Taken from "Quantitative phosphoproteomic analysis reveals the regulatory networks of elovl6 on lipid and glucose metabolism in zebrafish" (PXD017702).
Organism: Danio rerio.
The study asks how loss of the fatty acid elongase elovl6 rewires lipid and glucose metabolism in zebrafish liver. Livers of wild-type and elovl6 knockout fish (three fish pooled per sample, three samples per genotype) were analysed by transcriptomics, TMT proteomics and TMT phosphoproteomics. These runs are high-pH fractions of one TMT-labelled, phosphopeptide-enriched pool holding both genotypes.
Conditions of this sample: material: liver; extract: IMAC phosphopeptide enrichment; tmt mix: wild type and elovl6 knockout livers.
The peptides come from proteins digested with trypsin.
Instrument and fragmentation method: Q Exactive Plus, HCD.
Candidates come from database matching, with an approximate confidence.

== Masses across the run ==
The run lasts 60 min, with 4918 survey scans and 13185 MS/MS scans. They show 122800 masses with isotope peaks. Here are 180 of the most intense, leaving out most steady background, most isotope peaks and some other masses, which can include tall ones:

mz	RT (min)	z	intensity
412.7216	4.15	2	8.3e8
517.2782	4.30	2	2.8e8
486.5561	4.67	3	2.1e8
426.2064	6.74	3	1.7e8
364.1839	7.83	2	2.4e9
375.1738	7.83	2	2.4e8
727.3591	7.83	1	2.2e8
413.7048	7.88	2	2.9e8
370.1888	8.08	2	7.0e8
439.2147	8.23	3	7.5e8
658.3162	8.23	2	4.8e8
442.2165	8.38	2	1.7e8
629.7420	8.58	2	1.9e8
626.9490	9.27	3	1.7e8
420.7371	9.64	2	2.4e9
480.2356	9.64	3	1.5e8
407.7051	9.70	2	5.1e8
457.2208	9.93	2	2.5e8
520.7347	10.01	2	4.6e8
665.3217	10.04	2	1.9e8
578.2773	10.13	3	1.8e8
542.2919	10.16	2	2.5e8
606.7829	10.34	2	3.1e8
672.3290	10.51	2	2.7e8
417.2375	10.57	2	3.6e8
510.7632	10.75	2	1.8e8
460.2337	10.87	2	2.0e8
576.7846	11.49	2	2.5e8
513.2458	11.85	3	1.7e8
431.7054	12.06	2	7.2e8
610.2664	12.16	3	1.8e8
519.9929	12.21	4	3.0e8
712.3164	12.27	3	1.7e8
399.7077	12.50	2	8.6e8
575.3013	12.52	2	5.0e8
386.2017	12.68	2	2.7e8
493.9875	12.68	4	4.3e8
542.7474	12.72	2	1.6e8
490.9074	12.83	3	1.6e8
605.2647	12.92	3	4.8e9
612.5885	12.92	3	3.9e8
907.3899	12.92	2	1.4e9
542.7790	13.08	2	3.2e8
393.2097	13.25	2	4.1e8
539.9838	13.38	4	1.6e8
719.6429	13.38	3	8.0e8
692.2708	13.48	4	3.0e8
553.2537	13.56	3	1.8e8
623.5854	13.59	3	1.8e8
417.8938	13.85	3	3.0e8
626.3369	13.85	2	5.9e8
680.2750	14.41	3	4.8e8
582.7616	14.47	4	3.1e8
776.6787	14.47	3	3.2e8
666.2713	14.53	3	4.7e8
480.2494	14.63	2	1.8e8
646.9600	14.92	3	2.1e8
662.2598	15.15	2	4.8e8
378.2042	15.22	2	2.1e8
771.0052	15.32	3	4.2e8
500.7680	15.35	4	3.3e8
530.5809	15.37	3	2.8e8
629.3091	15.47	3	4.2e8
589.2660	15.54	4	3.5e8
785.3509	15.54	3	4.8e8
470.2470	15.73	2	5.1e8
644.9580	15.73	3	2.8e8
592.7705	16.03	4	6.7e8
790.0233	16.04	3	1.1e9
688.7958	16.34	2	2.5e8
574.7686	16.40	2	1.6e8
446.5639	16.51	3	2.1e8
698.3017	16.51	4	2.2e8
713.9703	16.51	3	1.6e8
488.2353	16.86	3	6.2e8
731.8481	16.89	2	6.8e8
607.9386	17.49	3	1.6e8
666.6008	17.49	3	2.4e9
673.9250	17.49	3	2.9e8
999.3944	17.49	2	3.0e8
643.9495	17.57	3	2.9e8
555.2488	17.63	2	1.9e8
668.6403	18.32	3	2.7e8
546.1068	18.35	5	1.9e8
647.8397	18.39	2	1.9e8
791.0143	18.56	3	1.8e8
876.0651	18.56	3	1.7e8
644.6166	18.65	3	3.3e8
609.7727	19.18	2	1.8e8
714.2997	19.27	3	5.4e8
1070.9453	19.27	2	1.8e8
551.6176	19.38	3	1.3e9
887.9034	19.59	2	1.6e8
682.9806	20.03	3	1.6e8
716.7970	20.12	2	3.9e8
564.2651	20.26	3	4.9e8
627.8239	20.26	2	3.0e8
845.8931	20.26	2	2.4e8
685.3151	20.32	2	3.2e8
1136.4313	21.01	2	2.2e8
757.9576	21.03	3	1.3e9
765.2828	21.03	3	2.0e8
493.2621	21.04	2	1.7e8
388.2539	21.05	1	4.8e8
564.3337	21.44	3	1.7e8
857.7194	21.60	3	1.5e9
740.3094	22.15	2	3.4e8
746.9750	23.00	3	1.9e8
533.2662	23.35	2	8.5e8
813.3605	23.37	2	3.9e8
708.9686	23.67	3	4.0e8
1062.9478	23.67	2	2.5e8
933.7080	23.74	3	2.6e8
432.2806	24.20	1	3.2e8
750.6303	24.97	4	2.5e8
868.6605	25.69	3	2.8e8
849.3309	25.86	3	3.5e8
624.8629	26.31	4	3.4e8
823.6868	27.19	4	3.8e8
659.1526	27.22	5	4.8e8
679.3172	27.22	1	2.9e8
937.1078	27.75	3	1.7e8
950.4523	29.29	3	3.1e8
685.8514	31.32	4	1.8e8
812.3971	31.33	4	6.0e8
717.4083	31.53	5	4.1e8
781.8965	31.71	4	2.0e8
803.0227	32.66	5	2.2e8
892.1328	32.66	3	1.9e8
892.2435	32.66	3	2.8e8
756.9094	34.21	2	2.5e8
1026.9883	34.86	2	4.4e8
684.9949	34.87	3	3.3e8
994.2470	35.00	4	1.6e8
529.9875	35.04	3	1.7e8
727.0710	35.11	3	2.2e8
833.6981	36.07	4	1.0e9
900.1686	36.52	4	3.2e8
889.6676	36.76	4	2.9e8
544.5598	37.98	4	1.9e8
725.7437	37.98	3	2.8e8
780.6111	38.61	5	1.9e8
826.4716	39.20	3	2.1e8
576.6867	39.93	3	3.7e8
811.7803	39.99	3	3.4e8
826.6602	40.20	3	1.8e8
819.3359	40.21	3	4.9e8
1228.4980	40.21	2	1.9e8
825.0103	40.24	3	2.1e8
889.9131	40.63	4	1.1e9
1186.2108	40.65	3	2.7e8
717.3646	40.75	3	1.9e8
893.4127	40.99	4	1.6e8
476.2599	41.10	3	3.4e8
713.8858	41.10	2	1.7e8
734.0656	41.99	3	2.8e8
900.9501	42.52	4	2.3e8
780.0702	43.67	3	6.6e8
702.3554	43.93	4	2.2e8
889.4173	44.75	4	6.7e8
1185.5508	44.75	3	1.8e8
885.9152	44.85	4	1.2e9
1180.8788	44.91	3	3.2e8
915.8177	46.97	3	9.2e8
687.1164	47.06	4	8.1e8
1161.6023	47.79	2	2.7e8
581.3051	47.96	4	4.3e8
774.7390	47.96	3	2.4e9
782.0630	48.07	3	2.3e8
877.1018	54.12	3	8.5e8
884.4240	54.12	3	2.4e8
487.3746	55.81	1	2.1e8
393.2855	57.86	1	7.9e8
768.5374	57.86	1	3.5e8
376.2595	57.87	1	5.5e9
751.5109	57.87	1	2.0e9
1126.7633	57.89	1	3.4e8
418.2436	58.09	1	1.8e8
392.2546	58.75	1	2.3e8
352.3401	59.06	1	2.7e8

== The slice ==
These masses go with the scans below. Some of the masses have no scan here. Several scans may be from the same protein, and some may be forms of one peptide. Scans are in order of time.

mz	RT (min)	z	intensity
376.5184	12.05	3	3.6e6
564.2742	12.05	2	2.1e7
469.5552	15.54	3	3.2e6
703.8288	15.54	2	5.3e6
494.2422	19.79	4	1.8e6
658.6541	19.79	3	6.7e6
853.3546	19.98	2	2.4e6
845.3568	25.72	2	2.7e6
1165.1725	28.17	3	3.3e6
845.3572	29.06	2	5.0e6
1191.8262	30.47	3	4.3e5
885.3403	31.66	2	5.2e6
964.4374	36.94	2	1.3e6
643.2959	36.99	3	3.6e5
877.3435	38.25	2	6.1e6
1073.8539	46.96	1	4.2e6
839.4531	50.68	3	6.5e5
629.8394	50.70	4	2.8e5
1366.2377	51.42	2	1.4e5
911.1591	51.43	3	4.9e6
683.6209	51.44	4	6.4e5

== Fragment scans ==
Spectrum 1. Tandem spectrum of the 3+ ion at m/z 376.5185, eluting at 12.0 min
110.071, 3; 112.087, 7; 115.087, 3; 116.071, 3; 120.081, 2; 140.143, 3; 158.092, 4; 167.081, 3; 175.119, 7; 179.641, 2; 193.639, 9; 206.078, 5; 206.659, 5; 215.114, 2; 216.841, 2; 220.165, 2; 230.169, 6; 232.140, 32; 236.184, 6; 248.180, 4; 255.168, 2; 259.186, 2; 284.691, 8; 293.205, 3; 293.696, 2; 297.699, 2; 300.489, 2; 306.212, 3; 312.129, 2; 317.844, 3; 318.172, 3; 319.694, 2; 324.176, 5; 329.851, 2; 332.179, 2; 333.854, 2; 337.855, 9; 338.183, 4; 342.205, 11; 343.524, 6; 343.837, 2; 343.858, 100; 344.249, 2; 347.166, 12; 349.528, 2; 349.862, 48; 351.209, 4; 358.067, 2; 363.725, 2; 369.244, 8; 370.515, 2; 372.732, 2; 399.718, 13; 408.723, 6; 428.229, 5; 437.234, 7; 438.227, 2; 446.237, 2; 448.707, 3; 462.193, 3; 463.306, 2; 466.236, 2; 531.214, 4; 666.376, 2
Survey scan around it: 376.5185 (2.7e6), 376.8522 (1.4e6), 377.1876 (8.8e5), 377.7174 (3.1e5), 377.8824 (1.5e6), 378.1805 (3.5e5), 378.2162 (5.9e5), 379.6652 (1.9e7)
Peak labels:
175.12: y1
232.14: y2
347.17: y3
462.19: y4
193.64: b1 2+
448.71: b5 2+
158.09: y1-NH3
215.11: y2-NH3
531.21: y5-H3PO4
284.69: b3-H3PO4 2+
342.21: b4-H3PO4 2+
399.72: b5-H3PO4 2+
428.23: b6-H3PO4 2+
343.86: precursor-H3PO4 3+
370.52: precursor-H2O 3+
112.09: R-NH3 immonium
230.17: cleaved tag
Peptide call: (tmt)-RLS(ph)DDGR
Chance of being right: 99%

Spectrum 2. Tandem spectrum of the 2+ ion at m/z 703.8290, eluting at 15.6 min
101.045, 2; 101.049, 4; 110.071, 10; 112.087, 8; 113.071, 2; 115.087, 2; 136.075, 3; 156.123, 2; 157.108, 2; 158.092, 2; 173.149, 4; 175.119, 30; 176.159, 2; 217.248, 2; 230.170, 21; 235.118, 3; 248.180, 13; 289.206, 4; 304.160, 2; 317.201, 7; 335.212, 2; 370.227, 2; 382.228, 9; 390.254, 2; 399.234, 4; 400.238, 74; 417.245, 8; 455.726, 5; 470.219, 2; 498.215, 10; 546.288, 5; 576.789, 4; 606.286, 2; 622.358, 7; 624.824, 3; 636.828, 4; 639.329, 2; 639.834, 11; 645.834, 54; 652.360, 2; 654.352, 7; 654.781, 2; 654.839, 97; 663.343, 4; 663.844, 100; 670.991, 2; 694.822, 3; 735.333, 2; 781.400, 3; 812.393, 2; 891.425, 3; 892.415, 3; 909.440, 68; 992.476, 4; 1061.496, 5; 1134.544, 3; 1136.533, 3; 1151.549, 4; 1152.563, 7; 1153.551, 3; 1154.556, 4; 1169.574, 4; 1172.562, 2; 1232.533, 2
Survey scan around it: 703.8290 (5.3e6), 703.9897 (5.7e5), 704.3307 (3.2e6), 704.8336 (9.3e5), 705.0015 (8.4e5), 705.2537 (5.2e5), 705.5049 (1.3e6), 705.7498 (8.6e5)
Peak labels:
175.12: y1
304.16: y2
417.25: y3
546.29: y4
812.39: y6
909.44: y7
317.20: b1
498.22: b2
1232.53: b8
157.11: y1-H2O
158.09: y1-NH3
399.23: y3-H2O
891.43: y7-H2O
892.42: y7-NH3
992.48: y8-H3PO4
400.24: b2-H3PO4
289.21: a1
470.22: a2
654.84: precursor-H3PO4 2+
694.82: precursor-H2O 2+
235.12: internal PH
606.29: internal PHEEL
735.33: internal PHEELE
110.07: H immonium
112.09: R-NH3 immonium
230.17: cleaved tag
Peptide call: (tmt)-ST(ph)PHEELER
Chance of being right: 99%

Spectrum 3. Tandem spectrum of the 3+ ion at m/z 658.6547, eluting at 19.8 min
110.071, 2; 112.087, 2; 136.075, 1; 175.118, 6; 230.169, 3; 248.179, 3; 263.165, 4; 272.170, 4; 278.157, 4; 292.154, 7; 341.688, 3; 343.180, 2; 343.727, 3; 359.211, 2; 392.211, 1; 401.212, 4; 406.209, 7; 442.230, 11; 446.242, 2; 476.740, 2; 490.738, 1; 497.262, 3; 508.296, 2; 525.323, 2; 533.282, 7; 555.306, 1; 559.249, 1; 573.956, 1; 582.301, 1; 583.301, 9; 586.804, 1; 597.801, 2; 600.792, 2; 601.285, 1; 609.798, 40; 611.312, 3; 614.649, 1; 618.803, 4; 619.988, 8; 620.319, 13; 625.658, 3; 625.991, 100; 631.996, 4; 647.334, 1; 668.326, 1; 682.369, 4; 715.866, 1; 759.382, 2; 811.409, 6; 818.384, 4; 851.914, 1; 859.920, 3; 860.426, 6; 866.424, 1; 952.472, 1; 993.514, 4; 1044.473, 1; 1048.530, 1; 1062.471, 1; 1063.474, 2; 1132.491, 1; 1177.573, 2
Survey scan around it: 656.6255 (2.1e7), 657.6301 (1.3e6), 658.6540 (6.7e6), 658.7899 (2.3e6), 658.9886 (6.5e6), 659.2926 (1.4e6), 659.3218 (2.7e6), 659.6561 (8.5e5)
Peak labels:
175.12: y1
272.17: y2
525.32: y4
263.17: y4 2+
343.18: y5 2+
442.23: y7 2+
359.21: b1
446.24: b2
583.30: b3
292.15: b3 2+
682.37: b4
341.69: b4 2+
811.41: b5
406.21: b5 2+
508.30: y4-NH3
668.33: y5-NH3
866.42: y7-NH3
952.47: y8-H3PO4
476.74: y8-H3PO4 2+
533.28: y9-H3PO4 2+
597.80: y10-H3PO4 2+
647.33: y11-H3PO4 2+
715.87: y12-H3PO4 2+
759.38: y13-H3PO4 2+
993.51: b7-H3PO4
497.26: b7-H3PO4 2+
555.31: a3
625.99: precursor-H3PO4 3+
110.07: H immonium
112.09: R-NH3 immonium
230.17: cleaved tag
Peptide call: (tmt)-ESHVEIS(ph)PTC(cam)PRPR
Chance of being right: 99%

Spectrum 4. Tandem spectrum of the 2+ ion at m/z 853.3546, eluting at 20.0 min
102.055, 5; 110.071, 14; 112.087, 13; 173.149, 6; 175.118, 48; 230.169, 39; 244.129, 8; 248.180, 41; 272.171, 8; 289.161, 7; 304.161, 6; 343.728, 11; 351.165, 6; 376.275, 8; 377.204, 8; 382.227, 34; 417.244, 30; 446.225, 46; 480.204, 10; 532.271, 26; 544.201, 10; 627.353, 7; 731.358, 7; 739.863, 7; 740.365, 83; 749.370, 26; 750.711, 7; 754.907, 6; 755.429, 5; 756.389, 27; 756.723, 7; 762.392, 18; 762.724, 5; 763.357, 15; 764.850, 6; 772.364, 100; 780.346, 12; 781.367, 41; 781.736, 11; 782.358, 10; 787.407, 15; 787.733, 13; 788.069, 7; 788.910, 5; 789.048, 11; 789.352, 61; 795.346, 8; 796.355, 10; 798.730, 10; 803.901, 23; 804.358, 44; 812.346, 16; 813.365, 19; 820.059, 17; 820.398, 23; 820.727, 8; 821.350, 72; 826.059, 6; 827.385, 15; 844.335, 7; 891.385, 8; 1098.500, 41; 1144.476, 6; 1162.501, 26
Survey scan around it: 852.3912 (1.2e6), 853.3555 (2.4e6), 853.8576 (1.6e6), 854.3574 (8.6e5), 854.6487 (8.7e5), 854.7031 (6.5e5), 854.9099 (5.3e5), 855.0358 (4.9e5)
Peak labels:
175.12: y1
304.16: y2
417.24: y3
532.27: y4
891.39: y7
1162.50: y10
377.20: b1
544.20: b2
827.39: y7-CH4SO
1098.50: y10-CH4SO
446.23: b2-H3PO4
480.20: b2-CH4SO
804.36: precursor-H3PO4 2+
821.35: precursor-CH4SO 2+
102.06: E immonium
112.09: R-NH3 immonium
230.17: cleaved tag
Peptide call: (tmt)-M(ox)S(ph)PSSPM(ox)DDIER
Chance of being right: 99%

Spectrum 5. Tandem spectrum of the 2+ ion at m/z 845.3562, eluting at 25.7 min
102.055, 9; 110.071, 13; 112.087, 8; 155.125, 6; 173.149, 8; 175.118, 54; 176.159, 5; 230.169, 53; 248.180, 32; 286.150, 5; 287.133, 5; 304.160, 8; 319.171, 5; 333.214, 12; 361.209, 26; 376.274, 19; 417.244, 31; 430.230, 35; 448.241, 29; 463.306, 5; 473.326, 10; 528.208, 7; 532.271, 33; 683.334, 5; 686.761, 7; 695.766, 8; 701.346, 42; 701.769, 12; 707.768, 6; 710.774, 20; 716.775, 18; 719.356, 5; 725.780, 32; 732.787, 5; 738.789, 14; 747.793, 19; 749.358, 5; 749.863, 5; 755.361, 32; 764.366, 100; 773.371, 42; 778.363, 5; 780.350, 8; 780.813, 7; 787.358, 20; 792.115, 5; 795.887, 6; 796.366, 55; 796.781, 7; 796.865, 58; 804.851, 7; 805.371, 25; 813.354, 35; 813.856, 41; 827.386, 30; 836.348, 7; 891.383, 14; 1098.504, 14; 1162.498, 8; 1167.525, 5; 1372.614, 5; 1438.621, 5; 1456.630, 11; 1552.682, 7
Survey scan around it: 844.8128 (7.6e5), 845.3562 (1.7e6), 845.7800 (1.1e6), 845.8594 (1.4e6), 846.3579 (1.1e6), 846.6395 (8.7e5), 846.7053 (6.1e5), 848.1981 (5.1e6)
Compared with scan 4, the neutral mass is about 16.00 Da lighter. Shared peaks include that scan's y1, y2, y3, y4, y7 and y10. Shifted by that mass: scan 4's b1 to 361.21, b2 to 528.21.
Peak labels:
175.12: y1
304.16: y2
417.24: y3
532.27: y4
891.38: y7
1162.50: y10
361.21: b1
528.21: b2
286.15: y2-H2O
287.13: y2-NH3
827.39: y7-CH4SO
1098.50: y10-CH4SO
430.23: b2-H3PO4
701.35: b5-H3PO4
333.21: a1
796.37: precursor-H3PO4 2+
813.35: precursor-CH4SO 2+
836.35: precursor-H2O 2+
102.06: E immonium
112.09: R-NH3 immonium
230.17: cleaved tag
796.87: precursor-H3PO4 2+ M+1
813.86: precursor-CH4SO 2+ M+1
Peptide call: (tmt)-MS(ph)PSSPM(ox)DDIER
Chance of being right: 85%
Runners-up: (tmt)-MSPSS(ph)PM(ox)DDIER 10%

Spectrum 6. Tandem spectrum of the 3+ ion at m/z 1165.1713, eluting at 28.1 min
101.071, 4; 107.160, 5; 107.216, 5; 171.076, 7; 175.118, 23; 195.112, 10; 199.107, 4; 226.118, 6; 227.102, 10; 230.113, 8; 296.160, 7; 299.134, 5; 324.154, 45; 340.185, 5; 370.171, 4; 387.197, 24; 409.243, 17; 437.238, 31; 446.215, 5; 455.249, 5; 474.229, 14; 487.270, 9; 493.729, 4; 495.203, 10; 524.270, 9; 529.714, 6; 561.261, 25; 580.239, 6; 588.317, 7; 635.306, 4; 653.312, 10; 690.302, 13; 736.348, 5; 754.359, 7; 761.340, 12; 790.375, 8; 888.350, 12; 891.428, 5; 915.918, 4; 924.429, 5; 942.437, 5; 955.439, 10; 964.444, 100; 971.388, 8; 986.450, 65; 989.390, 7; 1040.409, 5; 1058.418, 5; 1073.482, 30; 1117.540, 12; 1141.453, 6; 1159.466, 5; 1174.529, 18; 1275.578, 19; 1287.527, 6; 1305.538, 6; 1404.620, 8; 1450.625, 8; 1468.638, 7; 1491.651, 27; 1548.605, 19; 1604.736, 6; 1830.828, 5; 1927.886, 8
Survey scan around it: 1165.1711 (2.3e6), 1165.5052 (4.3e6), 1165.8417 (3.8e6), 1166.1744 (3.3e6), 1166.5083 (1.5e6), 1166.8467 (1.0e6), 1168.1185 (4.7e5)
Peak labels:
175.12: y1
387.20: y3
474.23: y4
561.26: y5
690.30: y6
761.34: y7
986.45: y9
493.73: y9 2+
1073.48: y10
1174.53: y11
1275.58: y12
1404.62: y13
1491.65: y14
1604.74: y15
1830.83: y17
915.92: y17 2+
1927.89: y18
964.44: y18 2+
888.35: b6
1305.54: b10
370.17: y3-NH3
955.44: y18-H2O 2+
487.27: b3-H3PO4
588.32: b4-H3PO4
790.38: b6-H3PO4
891.43: b7-H3PO4
971.39: b7-H2O
1058.42: b8-H2O
1159.47: b9-H2O
1287.53: b10-H2O
1468.64: b12-H3PO4
1548.61: b12-H2O
195.11: internal PP
199.11: internal TP
226.12: internal PQ
227.10: internal PE
230.11: internal TQ
296.16: internal TPP
324.15: internal PPE
340.19: internal PEI
437.24: internal PPEI
524.27: internal PPEIS
653.31: internal PPEISE
101.07: Q immonium
Peptide call: (tmt)-S(ph)TSTSDTSTQC(cam)TPPEISETTSPQAESSPDR
Chance of being right: 40%
Runners-up: (tmt)-STS(ph)TSDTSTQC(cam)TPPEISETTSPQAESSPDR 25%; (tmt)-STSTS(ph)DTSTQC(cam)TPPEISETTSPQAESSPDR 10%; (tmt)-ST(ph)STSDTSTQC(cam)TPPEISETTSPQAESSPDR 10%

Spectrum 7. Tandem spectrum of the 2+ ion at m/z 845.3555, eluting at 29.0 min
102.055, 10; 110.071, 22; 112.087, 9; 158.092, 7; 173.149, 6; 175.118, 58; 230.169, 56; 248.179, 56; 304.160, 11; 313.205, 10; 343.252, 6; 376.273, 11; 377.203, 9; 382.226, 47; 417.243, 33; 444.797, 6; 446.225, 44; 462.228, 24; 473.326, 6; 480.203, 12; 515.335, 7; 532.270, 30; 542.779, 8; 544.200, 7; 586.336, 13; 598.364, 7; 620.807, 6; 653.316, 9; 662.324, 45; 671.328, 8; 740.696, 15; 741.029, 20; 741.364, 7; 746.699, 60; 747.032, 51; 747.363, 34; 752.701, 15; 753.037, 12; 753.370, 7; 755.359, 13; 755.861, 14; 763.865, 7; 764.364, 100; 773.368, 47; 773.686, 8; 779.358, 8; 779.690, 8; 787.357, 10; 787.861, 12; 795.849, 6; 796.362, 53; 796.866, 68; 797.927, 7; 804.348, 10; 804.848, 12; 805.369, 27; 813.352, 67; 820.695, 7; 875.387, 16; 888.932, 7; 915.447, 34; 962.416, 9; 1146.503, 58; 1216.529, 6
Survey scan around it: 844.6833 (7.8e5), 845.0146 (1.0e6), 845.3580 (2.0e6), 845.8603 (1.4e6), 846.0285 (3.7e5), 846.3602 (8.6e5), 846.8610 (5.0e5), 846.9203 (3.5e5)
Same precursor as scan 5, but 3 min later. A modification may sit on another residue here, which would move the fragments between the two sites. Shared peaks include scan 5's y1, y2, y3 and y4.
Peak labels:
175.12: y1
304.16: y2
417.24: y3
532.27: y4
875.39: y7
962.42: y8
1146.50: y10
377.20: b1
544.20: b2
158.09: y1-NH3
446.23: b2-H3PO4
480.20: b2-CH4SO
796.36: precursor-H3PO4 2+
813.35: precursor-CH4SO 2+
102.06: E immonium
112.09: R-NH3 immonium
230.17: cleaved tag
796.87: precursor-H3PO4 2+ M+1
Peptide call: (tmt)-M(ox)S(ph)PSSPMDDIER
Chance of being right: 99%

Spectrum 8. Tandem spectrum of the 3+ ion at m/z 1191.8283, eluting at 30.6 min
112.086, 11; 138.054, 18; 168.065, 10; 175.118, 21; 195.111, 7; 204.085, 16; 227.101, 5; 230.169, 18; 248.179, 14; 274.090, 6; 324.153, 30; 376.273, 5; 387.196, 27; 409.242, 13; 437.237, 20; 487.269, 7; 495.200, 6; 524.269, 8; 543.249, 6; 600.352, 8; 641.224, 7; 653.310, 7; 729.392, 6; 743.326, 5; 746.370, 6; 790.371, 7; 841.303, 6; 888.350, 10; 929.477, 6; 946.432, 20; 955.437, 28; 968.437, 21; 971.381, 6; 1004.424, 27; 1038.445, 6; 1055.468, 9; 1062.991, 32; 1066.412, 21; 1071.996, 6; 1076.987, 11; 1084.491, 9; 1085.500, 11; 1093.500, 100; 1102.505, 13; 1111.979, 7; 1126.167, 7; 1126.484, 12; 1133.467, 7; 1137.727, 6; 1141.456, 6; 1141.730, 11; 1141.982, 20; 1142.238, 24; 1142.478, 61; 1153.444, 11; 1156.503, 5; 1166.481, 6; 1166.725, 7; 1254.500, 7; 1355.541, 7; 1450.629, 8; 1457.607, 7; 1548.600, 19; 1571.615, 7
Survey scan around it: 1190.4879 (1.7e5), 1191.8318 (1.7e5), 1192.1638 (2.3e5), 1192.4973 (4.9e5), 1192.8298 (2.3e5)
Peak labels:
175.12: y1
387.20: y3
641.22: y5
841.30: y7
1066.41: y9
1153.44: y10
1254.50: y11
1355.54: y12
1571.62: y14
1004.42: y18 2+
888.35: b6
543.25: y5-H3PO4
743.33: y7-H3PO4
968.44: y9-H3PO4
1055.47: y10-H3PO4
955.44: y18-H3PO4 2+
487.27: b3-H3PO4
790.37: b6-H3PO4
971.38: b7-H2O
1548.60: b12-H2O
324.15: internal PPE
437.24: internal PPEI
524.27: internal PPEIS
653.31: internal PPEISE
112.09: R-NH3 immonium
230.17: cleaved tag
Peptide call: (tmt)-STS(ph)TSDTSTQC(cam)TPPEISETTSPQAESS(ph)PDR
Chance of being right: 25%
Runners-up: (tmt)-STSTS(ph)DTSTQC(cam)TPPEISETTSPQAESS(ph)PDR 15%; (tmt)-S(ph)TSTSDTSTQC(cam)TPPEISETTSPQAESS(ph)PDR 10%; (tmt)-ST(ph)STSDTSTQC(cam)TPPEISETTSPQAESS(ph)PDR 10%

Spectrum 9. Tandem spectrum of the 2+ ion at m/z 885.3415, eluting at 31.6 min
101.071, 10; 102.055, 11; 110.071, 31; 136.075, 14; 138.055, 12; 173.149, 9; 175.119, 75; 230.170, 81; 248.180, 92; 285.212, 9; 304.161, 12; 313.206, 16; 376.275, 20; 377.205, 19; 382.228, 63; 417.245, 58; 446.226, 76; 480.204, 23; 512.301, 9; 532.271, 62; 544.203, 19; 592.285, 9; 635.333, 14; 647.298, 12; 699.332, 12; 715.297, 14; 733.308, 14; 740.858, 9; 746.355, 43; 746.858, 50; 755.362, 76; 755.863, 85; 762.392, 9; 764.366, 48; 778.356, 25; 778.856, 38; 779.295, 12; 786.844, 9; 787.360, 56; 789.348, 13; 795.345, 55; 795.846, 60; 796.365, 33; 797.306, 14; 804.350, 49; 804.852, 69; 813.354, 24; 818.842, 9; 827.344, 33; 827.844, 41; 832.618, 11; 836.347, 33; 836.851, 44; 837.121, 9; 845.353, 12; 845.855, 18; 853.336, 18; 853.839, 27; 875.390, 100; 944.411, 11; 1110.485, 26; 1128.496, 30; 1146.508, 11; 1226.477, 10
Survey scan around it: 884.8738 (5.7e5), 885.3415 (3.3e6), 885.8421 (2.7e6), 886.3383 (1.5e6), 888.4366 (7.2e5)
Compared with scan 4, this peptide measures about 63.97 Da heavier. Shared peaks include that scan's b1, b2, y1, y2, y3 and y4. Moved by the same mass: that scan's y10 to 1226.48.
Peak labels:
175.12: y1
304.16: y2
417.25: y3
532.27: y4
647.30: y5
875.39: y7
1226.48: y10
377.21: b1
544.20: b2
944.41: y8-H3PO4
1128.50: y10-H3PO4
446.23: b2-H3PO4
480.20: b2-CH4SO
797.31: b5-H3PO4
836.35: precursor-H3PO4 2+
853.34: precursor-CH4SO 2+
102.06: E immonium
230.17: cleaved tag
836.85: precursor-H3PO4 2+ M+1
853.84: precursor-CH4SO 2+ M+1
Peptide call: (tmt)-M(ox)S(ph)PSS(ph)PMDDIER
Chance of being right: 95%

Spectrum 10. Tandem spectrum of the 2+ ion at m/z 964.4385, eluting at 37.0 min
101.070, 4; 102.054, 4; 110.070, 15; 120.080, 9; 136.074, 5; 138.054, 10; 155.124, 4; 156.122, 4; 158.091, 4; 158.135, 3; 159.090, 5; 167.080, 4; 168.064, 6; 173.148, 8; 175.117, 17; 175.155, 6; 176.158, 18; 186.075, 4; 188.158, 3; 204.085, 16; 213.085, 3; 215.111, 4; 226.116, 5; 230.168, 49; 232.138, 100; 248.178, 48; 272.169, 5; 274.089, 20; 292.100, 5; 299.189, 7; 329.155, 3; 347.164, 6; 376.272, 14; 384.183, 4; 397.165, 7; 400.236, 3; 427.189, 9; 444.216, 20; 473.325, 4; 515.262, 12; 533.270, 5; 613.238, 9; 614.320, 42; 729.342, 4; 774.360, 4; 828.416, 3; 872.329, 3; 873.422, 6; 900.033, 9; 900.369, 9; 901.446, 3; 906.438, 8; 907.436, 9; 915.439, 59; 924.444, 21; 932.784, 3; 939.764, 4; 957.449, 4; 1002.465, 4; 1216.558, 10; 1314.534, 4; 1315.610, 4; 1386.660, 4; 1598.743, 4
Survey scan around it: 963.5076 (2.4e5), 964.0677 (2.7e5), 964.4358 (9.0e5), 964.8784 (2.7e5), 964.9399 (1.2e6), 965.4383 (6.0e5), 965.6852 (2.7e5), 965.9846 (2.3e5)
Peak labels:
175.12: y1
232.14: y2
347.16: y3
444.22: y4
614.32: y6
729.34: y7
828.42: y8
957.45: y9
1315.61: y12
397.17: b1
613.24: b3
872.33: b5
1314.53: b9
158.09: y1-NH3
215.11: y2-NH3
329.16: y3-H2O
427.19: y4-NH3
400.24: b2-H3PO4
515.26: b3-H3PO4
774.36: b5-H3PO4
873.42: b6-H3PO4
1002.47: b7-H3PO4
1216.56: b9-H3PO4
1386.66: b11-H3PO4
1598.74: b13-H3PO4
915.44: precursor-H3PO4 2+
213.09: internal PN(deam)
101.07: Q immonium
102.05: E immonium
230.17: cleaved tag
Peptide call: (tmt)-S(ph)TDQMVEVDGLPN(deam)GR
Chance of being right: 90%

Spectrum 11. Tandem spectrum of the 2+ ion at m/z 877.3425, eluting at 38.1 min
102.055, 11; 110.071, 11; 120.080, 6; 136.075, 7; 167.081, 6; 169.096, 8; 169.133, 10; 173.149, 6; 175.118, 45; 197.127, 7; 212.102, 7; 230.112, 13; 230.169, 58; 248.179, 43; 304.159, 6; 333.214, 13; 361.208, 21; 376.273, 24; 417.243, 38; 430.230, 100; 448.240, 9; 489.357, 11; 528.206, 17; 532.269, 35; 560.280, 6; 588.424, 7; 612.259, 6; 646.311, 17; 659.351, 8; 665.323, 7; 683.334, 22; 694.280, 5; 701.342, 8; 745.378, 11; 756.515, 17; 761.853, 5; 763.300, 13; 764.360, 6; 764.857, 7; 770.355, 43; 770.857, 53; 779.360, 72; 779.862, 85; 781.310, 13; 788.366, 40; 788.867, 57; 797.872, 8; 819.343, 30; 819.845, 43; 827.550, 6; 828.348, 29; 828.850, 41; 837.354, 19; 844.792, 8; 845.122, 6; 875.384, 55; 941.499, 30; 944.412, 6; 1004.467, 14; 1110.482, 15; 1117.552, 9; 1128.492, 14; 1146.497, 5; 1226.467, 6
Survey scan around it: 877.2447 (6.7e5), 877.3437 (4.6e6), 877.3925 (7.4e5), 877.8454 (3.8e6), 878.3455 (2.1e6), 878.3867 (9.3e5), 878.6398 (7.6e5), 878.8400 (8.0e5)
Against scan 9, this peptide measures about 16.00 Da lighter. The peaks in common include that scan's y1, y2, y3, y4, y7 and y10. Shifted by that mass: that scan's b1 to 361.21, b2 to 528.21.
Peak labels:
175.12: y1
304.16: y2
417.24: y3
532.27: y4
875.38: y7
1226.47: y10
361.21: b1
528.21: b2
944.41: y8-H3PO4
1128.49: y10-H3PO4
430.23: b2-H3PO4
694.28: b4-H2O
781.31: b5-H3PO4
333.21: a1
828.35: precursor-H3PO4 2+
102.06: E immonium
230.17: cleaved tag
828.85: precursor-H3PO4 2+ M+1
Peptide call: (tmt)-MS(ph)PSS(ph)PMDDIER
Chance of being right: 90%
Runners-up: (tmt)-MS(ph)PS(ph)SPMDDIER 10%

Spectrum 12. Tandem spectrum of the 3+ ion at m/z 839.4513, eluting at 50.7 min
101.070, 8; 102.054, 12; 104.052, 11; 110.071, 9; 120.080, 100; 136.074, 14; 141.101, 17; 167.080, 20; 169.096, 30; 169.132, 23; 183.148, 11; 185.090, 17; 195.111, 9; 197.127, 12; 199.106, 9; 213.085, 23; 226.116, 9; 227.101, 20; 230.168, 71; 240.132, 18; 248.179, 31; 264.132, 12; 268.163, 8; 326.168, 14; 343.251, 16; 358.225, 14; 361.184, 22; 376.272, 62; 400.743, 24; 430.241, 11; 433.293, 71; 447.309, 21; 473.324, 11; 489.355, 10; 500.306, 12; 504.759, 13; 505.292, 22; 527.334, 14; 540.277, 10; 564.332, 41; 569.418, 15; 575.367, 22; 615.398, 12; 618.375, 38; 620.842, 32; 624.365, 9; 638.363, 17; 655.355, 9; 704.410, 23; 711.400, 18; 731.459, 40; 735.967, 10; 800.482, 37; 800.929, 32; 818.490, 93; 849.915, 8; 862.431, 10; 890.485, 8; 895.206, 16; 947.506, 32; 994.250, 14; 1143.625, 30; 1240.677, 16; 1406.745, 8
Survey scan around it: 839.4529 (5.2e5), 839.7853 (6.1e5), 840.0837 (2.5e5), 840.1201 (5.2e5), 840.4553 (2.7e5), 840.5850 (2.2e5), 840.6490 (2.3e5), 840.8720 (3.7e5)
Peak labels:
376.27: y1
447.31: y2
575.37: y3
704.41: y4
890.49: y5
947.51: y6
1143.63: y8
1240.68: y9
620.84: y9 2+
849.92: y13 2+
358.23: b1
505.29: b2
618.38: b3
731.46: b4
818.49: b5
655.36: y10-H3PO4 2+
1406.75: y11-H3PO4
800.93: y13-H3PO4 2+
800.48: b5-H2O
167.08: internal SP-H2O
169.13: internal PV-CO
185.09: internal SP
195.11: internal PP
197.13: internal PV
101.07: Q immonium
102.05: E immonium
120.08: F immonium
230.17: cleaved tag
Peptide call: (tmt)-QFLLSPPPS(ph)PPVGWEQAK(tmt)
Chance of being right: 99%

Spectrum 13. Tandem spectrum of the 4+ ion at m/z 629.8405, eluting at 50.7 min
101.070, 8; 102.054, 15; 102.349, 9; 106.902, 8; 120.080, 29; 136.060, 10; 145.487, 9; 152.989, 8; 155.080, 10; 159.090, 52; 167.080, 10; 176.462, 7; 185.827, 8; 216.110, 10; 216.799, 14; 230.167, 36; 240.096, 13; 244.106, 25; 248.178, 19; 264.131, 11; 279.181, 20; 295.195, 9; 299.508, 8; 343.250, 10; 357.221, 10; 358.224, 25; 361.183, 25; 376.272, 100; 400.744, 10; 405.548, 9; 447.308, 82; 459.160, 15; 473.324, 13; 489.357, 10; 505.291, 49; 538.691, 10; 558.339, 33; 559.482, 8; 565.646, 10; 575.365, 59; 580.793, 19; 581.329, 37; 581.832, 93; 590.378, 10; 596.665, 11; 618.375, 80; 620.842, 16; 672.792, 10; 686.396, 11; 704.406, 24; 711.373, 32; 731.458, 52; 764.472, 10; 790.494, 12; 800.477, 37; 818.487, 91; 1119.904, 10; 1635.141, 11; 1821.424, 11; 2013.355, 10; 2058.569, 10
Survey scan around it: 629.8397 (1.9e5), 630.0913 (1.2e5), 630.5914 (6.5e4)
Same neutral mass as scan 12, in a different charge state and at about the same time. Shared peaks include scan 12's b3, b4, b5, y1, y2, y3, y4 and y9 2+.
Peak labels:
376.27: y1
447.31: y2
575.37: y3
704.41: y4
620.84: y9 2+
358.22: b1
505.29: b2
618.38: b3
731.46: b4
818.49: b5
558.34: y3-NH3
686.40: y4-H2O
800.48: b5-H2O
590.38: a3
790.49: a5
216.11: internal GW-CO
244.11: internal GW
459.16: internal PPPS(ph)
101.07: Q immonium
102.05: E immonium
120.08: F immonium
159.09: W immonium
230.17: cleaved tag
Peptide call: (tmt)-QFLLSPPPS(ph)PPVGWEQAK(tmt)
Chance of being right: 85%
Runners-up: (tmt)-QFLLS(ph)PPPSPPVGWEQAK(tmt) 15%

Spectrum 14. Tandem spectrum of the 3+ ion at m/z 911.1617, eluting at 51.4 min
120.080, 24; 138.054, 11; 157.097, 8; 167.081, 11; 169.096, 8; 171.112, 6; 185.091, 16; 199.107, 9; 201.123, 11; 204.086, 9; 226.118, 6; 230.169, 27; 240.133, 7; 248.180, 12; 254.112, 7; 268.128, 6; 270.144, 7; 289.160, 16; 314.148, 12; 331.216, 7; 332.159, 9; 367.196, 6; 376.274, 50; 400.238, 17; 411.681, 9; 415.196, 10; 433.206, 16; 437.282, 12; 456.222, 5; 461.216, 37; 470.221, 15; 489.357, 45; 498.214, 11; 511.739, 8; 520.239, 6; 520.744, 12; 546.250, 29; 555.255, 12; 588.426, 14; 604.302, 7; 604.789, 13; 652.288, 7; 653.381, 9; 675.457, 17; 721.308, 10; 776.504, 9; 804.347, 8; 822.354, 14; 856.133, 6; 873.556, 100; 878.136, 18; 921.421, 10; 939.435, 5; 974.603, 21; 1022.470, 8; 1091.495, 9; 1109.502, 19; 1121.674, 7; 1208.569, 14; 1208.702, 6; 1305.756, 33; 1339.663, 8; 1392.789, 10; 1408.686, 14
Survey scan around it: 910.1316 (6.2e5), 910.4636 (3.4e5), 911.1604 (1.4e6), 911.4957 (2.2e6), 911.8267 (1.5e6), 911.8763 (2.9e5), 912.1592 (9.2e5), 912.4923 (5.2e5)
Peak labels:
376.27: y1
489.36: y2
588.43: y3
675.46: y4
776.50: y5
873.56: y6
437.28: y6 2+
974.60: y7
1121.67: y8
1208.70: y9
1305.76: y10
653.38: y10 2+
1392.79: y11
331.22: b1
498.21: b2
652.29: b4
939.44: b7
1339.66: b11
400.24: b2-H3PO4
721.31: b5-H2O
822.35: b6-H2O
921.42: b7-H2O
1022.47: b8-H2O
1109.50: b9-H2O
1208.57: b10-H2O
1408.69: b12-H2O
470.22: a2
157.10: internal SP-CO
167.08: internal SP-H2O
171.11: internal TP-CO
185.09: internal SP
199.11: internal TP
201.12: internal TV
314.15: internal PSF-H2O
332.16: internal PSF
433.21: internal PSFT
120.08: F immonium
230.17: cleaved tag
Peptide call: (tmt)-TS(ph)PGSTVTSVLSPSFTPTSVIK(tmt)
Chance of being right: 99%

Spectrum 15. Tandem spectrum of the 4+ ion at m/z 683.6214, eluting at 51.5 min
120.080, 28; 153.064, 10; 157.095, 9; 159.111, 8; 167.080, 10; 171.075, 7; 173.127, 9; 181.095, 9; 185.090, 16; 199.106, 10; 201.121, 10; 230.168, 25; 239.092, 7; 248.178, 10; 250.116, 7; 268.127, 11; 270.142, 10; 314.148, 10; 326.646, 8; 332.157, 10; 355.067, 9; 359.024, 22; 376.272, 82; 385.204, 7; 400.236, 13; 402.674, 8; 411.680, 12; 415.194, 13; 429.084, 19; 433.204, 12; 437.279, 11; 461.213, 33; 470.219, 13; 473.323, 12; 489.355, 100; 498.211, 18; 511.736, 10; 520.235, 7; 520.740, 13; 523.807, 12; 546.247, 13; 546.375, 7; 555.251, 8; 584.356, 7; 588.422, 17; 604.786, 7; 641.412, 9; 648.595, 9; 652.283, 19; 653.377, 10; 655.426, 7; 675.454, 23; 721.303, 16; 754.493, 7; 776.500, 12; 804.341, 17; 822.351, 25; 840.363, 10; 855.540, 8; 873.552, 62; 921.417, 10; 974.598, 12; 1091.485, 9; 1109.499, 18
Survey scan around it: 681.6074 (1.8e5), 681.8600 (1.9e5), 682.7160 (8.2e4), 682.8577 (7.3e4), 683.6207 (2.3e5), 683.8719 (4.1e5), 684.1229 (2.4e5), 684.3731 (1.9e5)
The same neutral mass as scan 14, in a different charge state and at about the same time. Recurring here: that scan's y2, y3, y4, y5, y6, y6 2+, y7 and y10 2+.
Peak labels:
376.27: y1
489.36: y2
588.42: y3
675.45: y4
776.50: y5
873.55: y6
437.28: y6 2+
974.60: y7
653.38: y10 2+
498.21: b2
652.28: b4
840.36: b6
855.54: y6-H2O
400.24: b2-H3PO4
721.30: b5-H2O
822.35: b6-H2O
921.42: b7-H2O
1109.50: b9-H2O
470.22: a2
157.10: internal SP-CO
167.08: internal SP-H2O
173.13: internal TV-CO
181.10: internal TP-H2O
185.09: internal SP
199.11: internal TP
201.12: internal TV
314.15: internal PSF-H2O
332.16: internal PSF
385.20: internal LSPS
433.20: internal PSFT
120.08: F immonium
230.17: cleaved tag
Peptide call: (tmt)-TS(ph)PGSTVTSVLSPSFTPTSVIK(tmt)
Chance of being right: 90%
Runners-up: (tmt)-T(ph)SPGSTVTSVLSPSFTPTSVIK(tmt) 5%

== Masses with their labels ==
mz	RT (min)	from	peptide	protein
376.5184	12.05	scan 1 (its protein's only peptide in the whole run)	(tmt)-RLS(ph)DDGR	raf1b (rests on one peptide)
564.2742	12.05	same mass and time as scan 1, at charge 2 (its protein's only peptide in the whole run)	(tmt)-RLS(ph)DDGR	raf1b (rests on one peptide)
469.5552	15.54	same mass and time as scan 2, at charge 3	(tmt)-ST(ph)PHEELER	eif4enif1
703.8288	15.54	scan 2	(tmt)-ST(ph)PHEELER	eif4enif1
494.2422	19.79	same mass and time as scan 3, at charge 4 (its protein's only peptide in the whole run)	(tmt)-ESHVEIS(ph)PTC(cam)PRPR	sema4ba (rests on one peptide)
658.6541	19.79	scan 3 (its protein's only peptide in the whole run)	(tmt)-ESHVEIS(ph)PTC(cam)PRPR	sema4ba (rests on one peptide)
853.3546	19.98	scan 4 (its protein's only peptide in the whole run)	(tmt)-M(ox)S(ph)PSSPM(ox)DDIER	eaf2 (rests on one peptide)
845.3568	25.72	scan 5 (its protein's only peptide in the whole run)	(tmt)-MS(ph)PSSPM(ox)DDIER (site uncertain)	eaf2 (rests on one peptide)
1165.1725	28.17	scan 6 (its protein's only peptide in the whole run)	(tmt)-S(ph)TSTSDTSTQC(cam)TPPEISETTSPQAESSPDR (site uncertain)	si:dkey-29p10.4 (rests on one peptide)
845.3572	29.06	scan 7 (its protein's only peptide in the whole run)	(tmt)-M(ox)S(ph)PSSPMDDIER	eaf2 (rests on one peptide)
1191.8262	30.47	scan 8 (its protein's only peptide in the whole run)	(tmt)-STS(ph)TSDTSTQC(cam)TPPEISETTSPQAESS(ph)PDR (only a guess)	si:dkey-29p10.4, if the peptide is right (rests on one peptide)
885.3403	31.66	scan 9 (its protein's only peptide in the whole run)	(tmt)-M(ox)S(ph)PSS(ph)PMDDIER	eaf2 (rests on one peptide)
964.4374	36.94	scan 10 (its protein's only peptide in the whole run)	(tmt)-S(ph)TDQMVEVDGLPN(deam)GR	erbb2 (rests on one peptide)
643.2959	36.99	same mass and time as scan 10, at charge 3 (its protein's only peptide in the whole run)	(tmt)-S(ph)TDQMVEVDGLPN(deam)GR	erbb2 (rests on one peptide)
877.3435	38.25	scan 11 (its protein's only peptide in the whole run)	(tmt)-MS(ph)PSS(ph)PMDDIER (site uncertain)	eaf2 (rests on one peptide)
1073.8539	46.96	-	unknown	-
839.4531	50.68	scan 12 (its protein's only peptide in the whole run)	(tmt)-QFLLSPPPS(ph)PPVGWEQAK(tmt)	rcan1a (rests on one peptide)
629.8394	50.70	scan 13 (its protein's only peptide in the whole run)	(tmt)-QFLLSPPPS(ph)PPVGWEQAK(tmt) (site uncertain)	rcan1a (rests on one peptide)
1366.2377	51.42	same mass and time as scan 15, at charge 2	(tmt)-TS(ph)PGSTVTSVLSPSFTPTSVIK(tmt) (site uncertain)	eif4enif1
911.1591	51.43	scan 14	(tmt)-TS(ph)PGSTVTSVLSPSFTPTSVIK(tmt)	eif4enif1
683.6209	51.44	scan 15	(tmt)-TS(ph)PGSTVTSVLSPSFTPTSVIK(tmt) (site uncertain)	eif4enif1

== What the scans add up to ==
- Scans 2, 14 and 15: 2 peptides of Eukaryotic translation initiation factor 4E transporter isoform X1 (eif4enif1, A0AC58JRD3). These scans cover residues 341-349 and 657-678 of its 944 residues.